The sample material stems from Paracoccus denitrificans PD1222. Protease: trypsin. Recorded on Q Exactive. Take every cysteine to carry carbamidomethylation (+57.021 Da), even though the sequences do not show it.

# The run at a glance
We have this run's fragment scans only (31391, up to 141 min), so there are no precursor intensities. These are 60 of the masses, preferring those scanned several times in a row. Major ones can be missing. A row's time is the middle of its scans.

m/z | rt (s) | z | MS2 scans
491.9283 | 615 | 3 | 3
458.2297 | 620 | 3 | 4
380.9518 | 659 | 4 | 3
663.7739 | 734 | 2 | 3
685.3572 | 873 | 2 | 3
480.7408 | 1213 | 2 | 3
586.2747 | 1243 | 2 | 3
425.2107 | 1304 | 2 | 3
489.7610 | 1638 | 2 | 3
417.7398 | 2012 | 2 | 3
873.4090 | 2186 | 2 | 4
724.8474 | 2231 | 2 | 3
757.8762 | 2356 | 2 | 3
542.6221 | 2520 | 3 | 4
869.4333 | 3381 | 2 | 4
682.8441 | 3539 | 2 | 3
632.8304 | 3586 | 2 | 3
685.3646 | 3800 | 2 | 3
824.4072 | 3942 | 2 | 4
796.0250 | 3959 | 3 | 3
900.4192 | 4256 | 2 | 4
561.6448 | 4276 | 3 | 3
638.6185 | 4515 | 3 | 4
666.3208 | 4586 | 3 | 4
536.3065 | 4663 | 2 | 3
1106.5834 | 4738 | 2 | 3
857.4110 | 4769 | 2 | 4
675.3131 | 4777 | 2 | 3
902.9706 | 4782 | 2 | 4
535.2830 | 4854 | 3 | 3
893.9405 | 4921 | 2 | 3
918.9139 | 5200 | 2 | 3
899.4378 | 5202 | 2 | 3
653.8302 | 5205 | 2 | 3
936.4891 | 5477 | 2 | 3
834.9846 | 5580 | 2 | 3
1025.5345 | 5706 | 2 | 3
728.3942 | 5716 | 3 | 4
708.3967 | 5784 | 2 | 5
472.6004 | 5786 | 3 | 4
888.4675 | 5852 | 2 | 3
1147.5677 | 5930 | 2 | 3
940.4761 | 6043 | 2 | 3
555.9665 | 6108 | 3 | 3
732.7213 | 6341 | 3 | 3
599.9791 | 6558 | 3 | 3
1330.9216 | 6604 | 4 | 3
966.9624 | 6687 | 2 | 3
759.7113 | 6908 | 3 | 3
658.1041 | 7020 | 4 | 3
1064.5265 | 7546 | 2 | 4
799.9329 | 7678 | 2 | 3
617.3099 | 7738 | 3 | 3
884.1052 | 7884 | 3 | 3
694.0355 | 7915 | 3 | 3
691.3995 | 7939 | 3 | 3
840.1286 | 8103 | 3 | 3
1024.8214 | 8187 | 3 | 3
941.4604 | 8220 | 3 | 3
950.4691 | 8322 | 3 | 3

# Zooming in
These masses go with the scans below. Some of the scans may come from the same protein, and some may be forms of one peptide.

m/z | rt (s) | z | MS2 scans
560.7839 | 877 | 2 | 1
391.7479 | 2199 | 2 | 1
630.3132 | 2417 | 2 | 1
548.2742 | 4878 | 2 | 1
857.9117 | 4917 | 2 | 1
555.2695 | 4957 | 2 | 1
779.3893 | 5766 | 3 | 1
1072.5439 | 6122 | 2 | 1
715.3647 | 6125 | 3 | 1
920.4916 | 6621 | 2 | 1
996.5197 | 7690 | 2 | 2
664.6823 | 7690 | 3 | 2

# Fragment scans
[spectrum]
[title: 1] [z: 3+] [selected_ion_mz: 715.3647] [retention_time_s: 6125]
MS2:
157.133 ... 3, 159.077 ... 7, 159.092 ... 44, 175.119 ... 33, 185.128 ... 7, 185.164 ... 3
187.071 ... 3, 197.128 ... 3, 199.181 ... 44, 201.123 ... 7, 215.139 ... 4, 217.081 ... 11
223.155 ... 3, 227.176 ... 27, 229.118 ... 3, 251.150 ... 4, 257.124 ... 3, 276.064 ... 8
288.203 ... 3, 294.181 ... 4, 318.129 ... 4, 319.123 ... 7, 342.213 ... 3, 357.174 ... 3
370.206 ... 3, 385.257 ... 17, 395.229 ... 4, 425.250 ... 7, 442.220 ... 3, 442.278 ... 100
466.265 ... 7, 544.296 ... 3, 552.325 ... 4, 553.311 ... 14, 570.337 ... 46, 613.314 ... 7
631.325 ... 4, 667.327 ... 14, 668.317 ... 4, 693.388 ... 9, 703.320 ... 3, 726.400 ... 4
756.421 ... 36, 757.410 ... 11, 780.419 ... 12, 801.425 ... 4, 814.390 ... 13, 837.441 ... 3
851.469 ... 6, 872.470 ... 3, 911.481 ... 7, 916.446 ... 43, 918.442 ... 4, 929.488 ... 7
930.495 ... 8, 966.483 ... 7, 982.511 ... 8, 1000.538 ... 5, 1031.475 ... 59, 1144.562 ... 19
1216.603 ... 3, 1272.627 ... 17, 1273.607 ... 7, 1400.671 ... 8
Candidate: LLTDTSLGAGALDCWQGPLR
Est. probability: 99%
Source protein: PD-(D/E)XK motif protein (Pden_2089, A1B3T7)
Peak annotations: 175.119 is y1 | 288.203 is y2 | 385.257 is y3 | 442.278 is y4 | 570.337 is y5 | 756.421 is y6 | 916.446 is y7 | 1031.475 is y8 | 1144.562 is y9 | 1272.627 is y11 | 1400.671 is y13 | 227.176 is b2 | 544.296 is b5 | 631.325 is b6 | 801.425 is b8 | 872.470 is b9 | 929.488 is b10 | 1000.538 is b11 | 425.250 is y4-NH3 | 553.311 is y5-NH3 | 613.314 is b6-H2O | 726.400 is b7-H2O | 911.481 is b10-H2O | 982.511 is b11-H2O | 199.181 is a2 | 157.133 is AL-CO internal | 185.128 is AL internal | 197.128 is LT-H2O internal | 201.123 is SL internal | 215.139 is LT internal | 217.081 is TD internal | 229.118 is LD internal | 257.124 is GAGA internal | 276.064 is DC internal | 318.129 is TDT internal | 159.092 is imm W | 930.495 is b10 iso1

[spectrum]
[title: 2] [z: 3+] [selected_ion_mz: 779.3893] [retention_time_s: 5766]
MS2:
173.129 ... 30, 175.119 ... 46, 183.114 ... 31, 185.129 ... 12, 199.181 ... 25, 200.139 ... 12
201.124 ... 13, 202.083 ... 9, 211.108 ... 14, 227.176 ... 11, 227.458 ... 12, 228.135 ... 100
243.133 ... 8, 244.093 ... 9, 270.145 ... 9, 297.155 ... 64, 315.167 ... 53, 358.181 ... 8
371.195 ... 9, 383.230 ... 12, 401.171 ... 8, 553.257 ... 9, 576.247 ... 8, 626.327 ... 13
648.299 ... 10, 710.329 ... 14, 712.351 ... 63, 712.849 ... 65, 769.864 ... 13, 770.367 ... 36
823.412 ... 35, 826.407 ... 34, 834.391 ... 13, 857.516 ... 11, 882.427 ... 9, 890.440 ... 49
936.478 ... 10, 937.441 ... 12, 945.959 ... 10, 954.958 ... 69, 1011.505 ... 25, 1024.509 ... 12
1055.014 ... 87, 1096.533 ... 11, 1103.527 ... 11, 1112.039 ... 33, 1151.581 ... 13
Candidate: INSIEQLDGDRAPNFLCAFR
Est. probability: 99%
Source protein: PD-(D/E)XK motif protein (Pden_2089, A1B3T7)
Peak annotations: 175.119 is y1 | 553.257 is y4 | 1024.509 is y8 | 626.327 is y10++ | 712.351 is y12++ | 769.864 is y13++ | 826.407 is y14++ | 890.440 is y15++ | 954.958 is y16++ | 1011.505 is y17++ | 1055.014 is y18++ | 1112.039 is y19++ | 228.135 is b2 | 315.167 is b3 | 945.959 is y16-H2O++ | 1103.527 is y19-NH3++ | 211.108 is b2-NH3 | 297.155 is b3-H2O | 200.139 is a2 | 173.129 is SI-CO internal | 183.114 is SI-H2O internal | 201.124 is SI internal | 202.083 is NS internal | 243.133 is IE internal | 371.195 is IEQ internal | 401.171 is LDGD internal | 712.849 is y12++ iso1

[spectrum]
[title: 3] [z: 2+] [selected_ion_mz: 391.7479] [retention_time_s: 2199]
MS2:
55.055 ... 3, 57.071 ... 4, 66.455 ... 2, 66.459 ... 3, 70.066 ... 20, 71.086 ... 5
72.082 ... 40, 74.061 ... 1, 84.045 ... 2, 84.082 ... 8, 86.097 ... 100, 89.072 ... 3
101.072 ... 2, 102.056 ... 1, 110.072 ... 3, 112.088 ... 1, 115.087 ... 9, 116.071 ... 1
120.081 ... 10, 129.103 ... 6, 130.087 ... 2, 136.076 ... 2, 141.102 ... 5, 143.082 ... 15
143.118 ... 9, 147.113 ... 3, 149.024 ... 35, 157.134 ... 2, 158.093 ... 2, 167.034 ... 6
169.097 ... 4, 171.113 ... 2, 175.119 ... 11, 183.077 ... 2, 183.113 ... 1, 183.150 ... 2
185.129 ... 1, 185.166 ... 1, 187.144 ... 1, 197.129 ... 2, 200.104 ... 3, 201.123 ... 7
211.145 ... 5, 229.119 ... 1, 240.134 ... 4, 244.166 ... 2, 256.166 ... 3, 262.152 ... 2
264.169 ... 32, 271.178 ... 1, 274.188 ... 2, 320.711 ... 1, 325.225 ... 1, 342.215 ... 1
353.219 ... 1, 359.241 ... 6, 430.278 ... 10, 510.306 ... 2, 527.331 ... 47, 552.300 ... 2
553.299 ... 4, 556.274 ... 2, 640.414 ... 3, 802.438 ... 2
Candidate: AALPAAIR
Est. probability: 98%
Source protein: PD-(D/E)XK motif protein (Pden_2089, A1B3T7)
Peak annotations: 175.119 is y1 | 359.241 is y3 | 430.278 is y4 | 527.331 is y5 | 264.169 is y5++ | 640.414 is y6 | 320.711 is y6++ | 143.082 is b2 | 256.166 is b3 | 353.219 is b4 | 158.093 is y1-NH3 | 271.178 is y2-NH3 | 342.215 is y3-NH3 | 510.306 is y5-NH3 | 115.087 is a2 | 325.225 is a4 | 141.102 is PA-CO internal | 157.134 is AL-CO internal | 169.097 is PA internal | 183.150 is LP-CO internal | 185.129 is AL internal | 211.145 is LP internal | 240.134 is PAA internal | 70.066 is imm P | 86.097 is imm L/I | 112.088 is imm R-NH3

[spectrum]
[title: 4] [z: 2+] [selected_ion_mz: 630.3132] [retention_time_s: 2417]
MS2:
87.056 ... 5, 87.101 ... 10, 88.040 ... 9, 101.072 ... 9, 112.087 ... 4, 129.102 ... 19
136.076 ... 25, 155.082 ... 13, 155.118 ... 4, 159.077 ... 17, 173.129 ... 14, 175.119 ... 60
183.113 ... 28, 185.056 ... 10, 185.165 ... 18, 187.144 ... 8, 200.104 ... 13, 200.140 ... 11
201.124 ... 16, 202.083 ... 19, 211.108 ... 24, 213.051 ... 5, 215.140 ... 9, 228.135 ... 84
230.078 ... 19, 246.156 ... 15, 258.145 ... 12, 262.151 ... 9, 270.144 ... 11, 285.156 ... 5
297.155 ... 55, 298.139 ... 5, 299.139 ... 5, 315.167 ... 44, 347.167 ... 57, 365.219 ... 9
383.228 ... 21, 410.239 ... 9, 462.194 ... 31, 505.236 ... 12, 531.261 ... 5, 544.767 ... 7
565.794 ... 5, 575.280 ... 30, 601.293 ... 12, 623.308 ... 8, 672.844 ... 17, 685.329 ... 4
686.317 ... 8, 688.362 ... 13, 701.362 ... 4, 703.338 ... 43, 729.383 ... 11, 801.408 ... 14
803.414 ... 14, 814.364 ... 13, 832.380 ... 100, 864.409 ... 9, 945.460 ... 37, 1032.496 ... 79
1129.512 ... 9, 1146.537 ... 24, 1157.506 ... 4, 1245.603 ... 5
Compared with scan 2, this peptide measures about 1076.53 Da lighter. Recurring here: scan 2's b2, b3 and y1.
Candidate: INSIEQLDGDR
Est. probability: 99%
Source protein: PD-(D/E)XK motif protein (Pden_2089, A1B3T7)
Peak annotations: 175.119 is y1 | 347.167 is y3 | 462.194 is y4 | 575.280 is y5 | 703.338 is y6 | 832.380 is y7 | 945.460 is y8 | 1032.496 is y9 | 1146.537 is y10 | 228.135 is b2 | 315.167 is b3 | 685.329 is y6-H2O | 686.317 is y6-NH3 | 814.364 is y7-H2O | 1129.512 is y10-NH3 | 211.108 is b2-NH3 | 297.155 is b3-H2O | 298.139 is b3-NH3 | 410.239 is b4-H2O | 200.140 is a2 | 173.129 is SI-CO internal | 183.113 is SI-H2O internal | 201.124 is SI internal | 202.083 is NS internal | 87.056 is imm N | 88.040 is imm D | 101.072 is imm Q | 112.087 is imm R-NH3

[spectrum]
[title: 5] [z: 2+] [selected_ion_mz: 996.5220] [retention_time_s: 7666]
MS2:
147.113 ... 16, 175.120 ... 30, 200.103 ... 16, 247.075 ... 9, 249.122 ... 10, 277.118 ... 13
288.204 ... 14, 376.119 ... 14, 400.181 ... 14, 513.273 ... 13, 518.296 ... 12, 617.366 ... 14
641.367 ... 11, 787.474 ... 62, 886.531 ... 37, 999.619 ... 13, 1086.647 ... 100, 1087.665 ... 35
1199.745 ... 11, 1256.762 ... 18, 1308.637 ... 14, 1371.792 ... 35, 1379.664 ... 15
Candidate: FEENTDGISLVGLVTELR
Est. probability: 99%
Source protein: PD-(D/E)XK motif protein (Pden_2089, A1B3T7)
Peak annotations: 175.120 is y1 | 288.204 is y2 | 518.296 is y4 | 617.366 is y5 | 787.474 is y7 | 886.531 is y8 | 999.619 is y9 | 1086.647 is y10 | 1199.745 is y11 | 1256.762 is y12 | 1371.792 is y13 | 277.118 is b2 | 249.122 is a2

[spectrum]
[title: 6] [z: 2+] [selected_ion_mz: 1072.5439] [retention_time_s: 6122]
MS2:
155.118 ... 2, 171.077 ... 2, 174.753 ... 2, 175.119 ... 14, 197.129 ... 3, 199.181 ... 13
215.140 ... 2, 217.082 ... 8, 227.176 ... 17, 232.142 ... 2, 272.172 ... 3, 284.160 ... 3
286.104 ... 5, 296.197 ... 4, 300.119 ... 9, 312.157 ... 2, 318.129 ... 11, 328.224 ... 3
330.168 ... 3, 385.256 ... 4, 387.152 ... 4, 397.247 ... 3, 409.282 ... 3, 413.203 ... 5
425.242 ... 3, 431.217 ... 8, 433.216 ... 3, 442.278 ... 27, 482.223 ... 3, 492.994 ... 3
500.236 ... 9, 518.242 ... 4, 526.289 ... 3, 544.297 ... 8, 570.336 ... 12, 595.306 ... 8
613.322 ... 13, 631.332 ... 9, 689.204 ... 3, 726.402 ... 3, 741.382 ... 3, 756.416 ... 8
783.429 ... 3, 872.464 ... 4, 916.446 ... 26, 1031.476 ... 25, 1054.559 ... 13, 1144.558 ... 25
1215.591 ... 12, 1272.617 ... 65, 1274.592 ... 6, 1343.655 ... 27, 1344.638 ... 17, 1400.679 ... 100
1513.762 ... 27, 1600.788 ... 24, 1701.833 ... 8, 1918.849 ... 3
Same neutral mass as scan 1, in a different charge state and at about the same time. The peaks in common include scan 1's y4, y5, y6, y7, y8, y9, y11 and y13.
Candidate: LLTDTSLGAGALDCWQGPLR
Est. probability: 99%
Source protein: PD-(D/E)XK motif protein (Pden_2089, A1B3T7)
Peak annotations: 175.119 is y1 | 385.256 is y3 | 442.278 is y4 | 570.336 is y5 | 756.416 is y6 | 916.446 is y7 | 1031.476 is y8 | 1144.558 is y9 | 1215.591 is y10 | 1272.617 is y11 | 1343.655 is y12 | 1400.679 is y13 | 1513.762 is y14 | 1600.788 is y15 | 1701.833 is y16 | 227.176 is b2 | 328.224 is b3 | 544.297 is b5 | 631.332 is b6 | 425.242 is b4-H2O | 526.289 is b5-H2O | 613.322 is b6-H2O | 726.402 is b7-H2O | 783.429 is b8-H2O | 199.181 is a2 | 197.129 is LT-H2O internal | 215.140 is LT internal | 217.082 is TD internal | 300.119 is TDT-H2O internal | 312.157 is LTD-H2O internal | 318.129 is TDT internal | 330.168 is LTD internal | 431.217 is LTDT internal

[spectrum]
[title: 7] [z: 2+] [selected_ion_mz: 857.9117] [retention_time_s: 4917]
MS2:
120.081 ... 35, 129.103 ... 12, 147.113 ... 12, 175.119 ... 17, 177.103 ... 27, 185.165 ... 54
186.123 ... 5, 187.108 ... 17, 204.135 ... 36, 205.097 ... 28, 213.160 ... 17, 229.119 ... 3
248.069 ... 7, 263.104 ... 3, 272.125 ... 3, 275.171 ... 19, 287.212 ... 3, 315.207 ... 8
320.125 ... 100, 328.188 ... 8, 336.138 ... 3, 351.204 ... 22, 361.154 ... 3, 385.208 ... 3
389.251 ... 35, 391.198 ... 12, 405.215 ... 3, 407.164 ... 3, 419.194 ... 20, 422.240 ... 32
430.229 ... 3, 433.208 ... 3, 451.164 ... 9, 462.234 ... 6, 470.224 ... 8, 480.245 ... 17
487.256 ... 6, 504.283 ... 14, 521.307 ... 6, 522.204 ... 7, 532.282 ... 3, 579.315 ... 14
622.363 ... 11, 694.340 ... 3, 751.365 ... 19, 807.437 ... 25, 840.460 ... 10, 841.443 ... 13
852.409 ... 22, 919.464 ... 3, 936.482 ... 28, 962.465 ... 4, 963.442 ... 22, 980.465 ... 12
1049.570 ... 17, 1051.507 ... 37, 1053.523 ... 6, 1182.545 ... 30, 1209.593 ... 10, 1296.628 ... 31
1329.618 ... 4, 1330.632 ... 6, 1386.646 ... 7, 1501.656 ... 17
Candidate: GFDVSCIEGQTVFAGK
Est. probability: 99%
Source protein: PD-(D/E)XK motif protein (Pden_2089, A1B3T7)
Peak annotations: 147.113 is y1 | 204.135 is y2 | 275.171 is y3 | 422.240 is y4 | 521.307 is y5 | 622.363 is y6 | 807.437 is y8 | 936.482 is y9 | 1049.570 is y10 | 1209.593 is y11 | 1296.628 is y12 | 205.097 is b2 | 320.125 is b3 | 419.194 is b4 | 129.103 is y1-H2O | 186.123 is y2-H2O | 187.108 is y2-NH3 | 405.215 is y4-NH3 | 504.283 is y5-NH3 | 177.103 is a2 | 391.198 is a4 | 248.069 is SC internal | 263.104 is FD internal | 361.154 is SCI internal | 120.081 is imm F
Probable co-eluting peptide: VIDGFMAQTGDVEFGK, 2+, precursor 857.41. Ions: 213.160 is b2 | 328.188 is b3 | 351.204 is y3 | 385.208 is b4 | 480.245 is y4 | 579.315 is y5 | 694.340 is y6 | 751.365 is y7 | 852.409 is y8 | 980.465 is y9 | 1051.507 is y10 | 1182.545 is y11 | 1329.618 is y12 | 1386.646 is y13 | 1501.656 is y14

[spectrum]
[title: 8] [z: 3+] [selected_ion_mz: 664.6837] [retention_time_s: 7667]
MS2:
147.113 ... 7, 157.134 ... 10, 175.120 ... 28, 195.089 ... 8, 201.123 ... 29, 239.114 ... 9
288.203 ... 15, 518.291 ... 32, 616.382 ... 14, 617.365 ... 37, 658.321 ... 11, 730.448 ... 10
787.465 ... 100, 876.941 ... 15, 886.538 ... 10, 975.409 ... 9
Same neutral mass as scan 5, at another charge and at about the same time. The peaks in common include scan 5's y1, y2, y4, y5, y7 and y8.
Candidate: FEENTDGISLVGLVTELR
Est. probability: 90%
Source protein: PD-(D/E)XK motif protein (Pden_2089, A1B3T7)
Peak annotations: 175.120 is y1 | 288.203 is y2 | 518.291 is y4 | 617.365 is y5 | 730.448 is y6 | 787.465 is y7 | 886.538 is y8 | 975.409 is b9-H2O | 201.123 is IS internal

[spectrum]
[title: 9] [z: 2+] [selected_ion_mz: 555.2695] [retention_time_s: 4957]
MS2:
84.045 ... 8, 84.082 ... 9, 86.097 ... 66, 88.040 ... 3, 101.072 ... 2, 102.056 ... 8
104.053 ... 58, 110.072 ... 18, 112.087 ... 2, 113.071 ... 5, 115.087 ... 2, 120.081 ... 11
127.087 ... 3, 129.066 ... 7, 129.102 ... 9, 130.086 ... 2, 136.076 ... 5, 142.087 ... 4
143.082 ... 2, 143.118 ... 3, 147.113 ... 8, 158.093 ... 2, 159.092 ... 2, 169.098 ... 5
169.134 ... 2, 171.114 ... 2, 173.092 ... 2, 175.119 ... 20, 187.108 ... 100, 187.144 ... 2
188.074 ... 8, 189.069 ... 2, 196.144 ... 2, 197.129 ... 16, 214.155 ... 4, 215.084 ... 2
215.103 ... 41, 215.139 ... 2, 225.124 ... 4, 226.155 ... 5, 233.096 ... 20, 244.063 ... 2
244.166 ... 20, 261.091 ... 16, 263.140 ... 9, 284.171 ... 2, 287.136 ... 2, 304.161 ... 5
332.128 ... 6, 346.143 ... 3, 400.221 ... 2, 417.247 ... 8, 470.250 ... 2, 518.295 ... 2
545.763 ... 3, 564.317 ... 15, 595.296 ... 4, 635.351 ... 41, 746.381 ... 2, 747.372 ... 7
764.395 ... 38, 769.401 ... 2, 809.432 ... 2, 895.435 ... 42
Candidate: DVMEAFLER
Est. probability: 99%
Source protein: PD-(D/E)XK motif protein (Pden_2089, A1B3T7)
Peak annotations: 175.119 is y1 | 304.161 is y2 | 417.247 is y3 | 564.317 is y4 | 635.351 is y5 | 764.395 is y6 | 895.435 is y7 | 215.103 is b2 | 346.143 is b3 | 158.093 is y1-NH3 | 287.136 is y2-NH3 | 400.221 is y3-NH3 | 746.381 is y6-H2O | 747.372 is y6-NH3 | 88.040 is a1 | 187.108 is a2 | 233.096 is ME-CO internal | 261.091 is ME internal | 332.128 is MEA internal | 84.045 is imm E-H2O | 86.097 is imm L/I | 102.056 is imm E | 104.053 is imm M | 112.087 is imm R-NH3 | 120.081 is imm F

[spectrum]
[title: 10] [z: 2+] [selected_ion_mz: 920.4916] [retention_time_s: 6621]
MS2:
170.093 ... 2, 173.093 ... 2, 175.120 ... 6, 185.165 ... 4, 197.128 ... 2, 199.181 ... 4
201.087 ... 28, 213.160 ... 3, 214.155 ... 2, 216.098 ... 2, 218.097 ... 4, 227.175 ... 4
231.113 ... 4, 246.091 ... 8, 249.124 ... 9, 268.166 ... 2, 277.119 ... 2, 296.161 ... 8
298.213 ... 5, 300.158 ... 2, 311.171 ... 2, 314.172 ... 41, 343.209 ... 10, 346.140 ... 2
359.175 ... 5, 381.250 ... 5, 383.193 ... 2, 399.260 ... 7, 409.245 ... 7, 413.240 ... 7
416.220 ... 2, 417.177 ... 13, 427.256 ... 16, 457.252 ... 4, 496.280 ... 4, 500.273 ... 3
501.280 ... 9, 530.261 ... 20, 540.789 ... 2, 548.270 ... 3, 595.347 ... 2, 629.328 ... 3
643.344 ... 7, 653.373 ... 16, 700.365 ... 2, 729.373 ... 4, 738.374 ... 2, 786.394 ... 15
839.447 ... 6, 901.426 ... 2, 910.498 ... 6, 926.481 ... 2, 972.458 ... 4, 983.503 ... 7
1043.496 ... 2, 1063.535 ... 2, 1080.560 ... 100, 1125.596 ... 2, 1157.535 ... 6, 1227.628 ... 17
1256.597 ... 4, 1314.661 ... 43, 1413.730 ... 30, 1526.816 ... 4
Candidate: EALIVSFPGSWPVNPAR
Est. probability: 99%
Source protein: PD-(D/E)XK motif protein (Pden_2089, A1B3T7)
Peak annotations: 175.120 is y1 | 343.209 is y3 | 457.252 is y4 | 653.373 is y6 | 839.447 is y7 | 926.481 is y8 | 983.503 is y9 | 1080.560 is y10 | 540.789 is y10++ | 1227.628 is y11 | 1314.661 is y12 | 1413.730 is y13 | 1526.816 is y14 | 201.087 is b2 | 314.172 is b3 | 427.256 is b4 | 1063.535 is y10-NH3 | 296.161 is b3-H2O | 409.245 is b4-H2O | 595.347 is b6-H2O | 173.093 is a2 | 399.260 is a4 | 185.165 is IV-CO internal | 197.128 is PV internal | 199.181 is LI-CO internal | 213.160 is IV internal | 227.175 is LI internal | 298.213 is ALI internal | 311.171 is PVN internal

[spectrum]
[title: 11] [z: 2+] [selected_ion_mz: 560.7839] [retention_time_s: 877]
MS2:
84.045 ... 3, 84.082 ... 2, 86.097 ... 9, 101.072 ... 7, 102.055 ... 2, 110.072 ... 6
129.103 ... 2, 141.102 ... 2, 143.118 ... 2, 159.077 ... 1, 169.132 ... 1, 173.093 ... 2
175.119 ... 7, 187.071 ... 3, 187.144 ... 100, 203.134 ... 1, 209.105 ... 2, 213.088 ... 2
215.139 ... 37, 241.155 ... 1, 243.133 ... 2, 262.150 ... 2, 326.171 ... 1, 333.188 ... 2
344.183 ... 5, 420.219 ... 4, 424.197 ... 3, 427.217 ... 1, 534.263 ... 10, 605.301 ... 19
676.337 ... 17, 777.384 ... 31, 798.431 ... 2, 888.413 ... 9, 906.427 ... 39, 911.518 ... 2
Candidate: TLETAANSASR
Est. probability: 99%
Source protein: PD-(D/E)XK motif protein (Pden_2089, A1B3T7)
Peak annotations: 175.119 is y1 | 262.150 is y2 | 333.188 is y3 | 420.219 is y4 | 534.263 is y5 | 605.301 is y6 | 676.337 is y7 | 777.384 is y8 | 906.427 is y9 | 215.139 is b2 | 344.183 is b3 | 888.413 is y9-H2O | 326.171 is b3-H2O | 427.217 is b4-H2O | 187.144 is a2 | 159.077 is SA internal | 173.093 is TA internal | 243.133 is LE internal | 84.045 is imm E-H2O | 86.097 is imm L/I | 102.055 is imm E

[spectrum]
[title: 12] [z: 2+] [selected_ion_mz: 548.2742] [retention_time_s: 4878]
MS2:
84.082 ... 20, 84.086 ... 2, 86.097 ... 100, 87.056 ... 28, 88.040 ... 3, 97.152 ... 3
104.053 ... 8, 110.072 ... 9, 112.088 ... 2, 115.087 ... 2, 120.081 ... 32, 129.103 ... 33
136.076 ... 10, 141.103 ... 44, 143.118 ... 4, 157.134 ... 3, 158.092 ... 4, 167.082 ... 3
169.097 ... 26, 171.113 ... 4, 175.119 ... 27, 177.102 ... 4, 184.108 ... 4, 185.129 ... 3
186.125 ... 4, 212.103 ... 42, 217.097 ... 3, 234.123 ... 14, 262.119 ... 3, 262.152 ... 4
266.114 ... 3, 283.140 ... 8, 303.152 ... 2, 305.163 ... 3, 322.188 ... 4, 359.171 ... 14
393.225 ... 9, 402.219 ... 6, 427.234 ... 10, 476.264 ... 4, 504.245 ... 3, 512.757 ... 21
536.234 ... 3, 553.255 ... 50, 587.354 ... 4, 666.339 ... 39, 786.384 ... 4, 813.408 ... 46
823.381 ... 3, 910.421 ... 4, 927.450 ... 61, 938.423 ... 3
Candidate: APNFLCAFR
Est. probability: 99%
Source protein: PD-(D/E)XK motif protein (Pden_2089, A1B3T7)
Peak annotations: 175.119 is y1 | 322.188 is y2 | 393.225 is y3 | 553.255 is y4 | 666.339 is y5 | 813.408 is y6 | 927.450 is y7 | 512.757 is y8++ | 169.097 is b2 | 283.140 is b3 | 158.092 is y1-NH3 | 305.163 is y2-NH3 | 536.234 is y4-NH3 | 910.421 is y7-NH3 | 504.245 is y8-NH3++ | 266.114 is b3-NH3 | 141.103 is a2 | 184.108 is PN-CO internal | 212.103 is PN internal | 234.123 is NF-CO internal | 262.119 is NF internal | 359.171 is PNF internal | 86.097 is imm L/I | 87.056 is imm N | 112.088 is imm R-NH3 | 120.081 is imm F

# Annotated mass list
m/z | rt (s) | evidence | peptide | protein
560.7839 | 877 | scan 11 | TLETAANSASR | PD-(D/E)XK motif protein (A1B3T7)
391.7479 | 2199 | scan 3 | AALPAAIR | PD-(D/E)XK motif protein (A1B3T7)
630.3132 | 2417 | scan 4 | INSIEQLDGDR | PD-(D/E)XK motif protein (A1B3T7)
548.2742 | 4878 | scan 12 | APNFLCAFR | PD-(D/E)XK motif protein (A1B3T7)
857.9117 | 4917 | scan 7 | GFDVSCIEGQTVFAGK | PD-(D/E)XK motif protein (A1B3T7)
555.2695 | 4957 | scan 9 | DVMEAFLER | PD-(D/E)XK motif protein (A1B3T7)
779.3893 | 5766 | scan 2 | INSIEQLDGDRAPNFLCAFR | PD-(D/E)XK motif protein (A1B3T7)
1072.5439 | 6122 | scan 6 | LLTDTSLGAGALDCWQGPLR | PD-(D/E)XK motif protein (A1B3T7)
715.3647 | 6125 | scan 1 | LLTDTSLGAGALDCWQGPLR | PD-(D/E)XK motif protein (A1B3T7)
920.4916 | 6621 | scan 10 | EALIVSFPGSWPVNPAR | PD-(D/E)XK motif protein (A1B3T7)
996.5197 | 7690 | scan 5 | FEENTDGISLVGLVTELR | PD-(D/E)XK motif protein (A1B3T7)
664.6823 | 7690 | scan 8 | FEENTDGISLVGLVTELR | PD-(D/E)XK motif protein (A1B3T7)

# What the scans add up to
- Scans 1, 2, 3, 4, 5, 6, 7, 8, 9, 10, 11 and 12: 10 peptides of PD-(D/E)XK motif protein (Pden_2089, A1B3T7). These scans cover residues 49-65, 71-86, 112-131, 163-182, 209-246 and 299-306 of its 334 residues.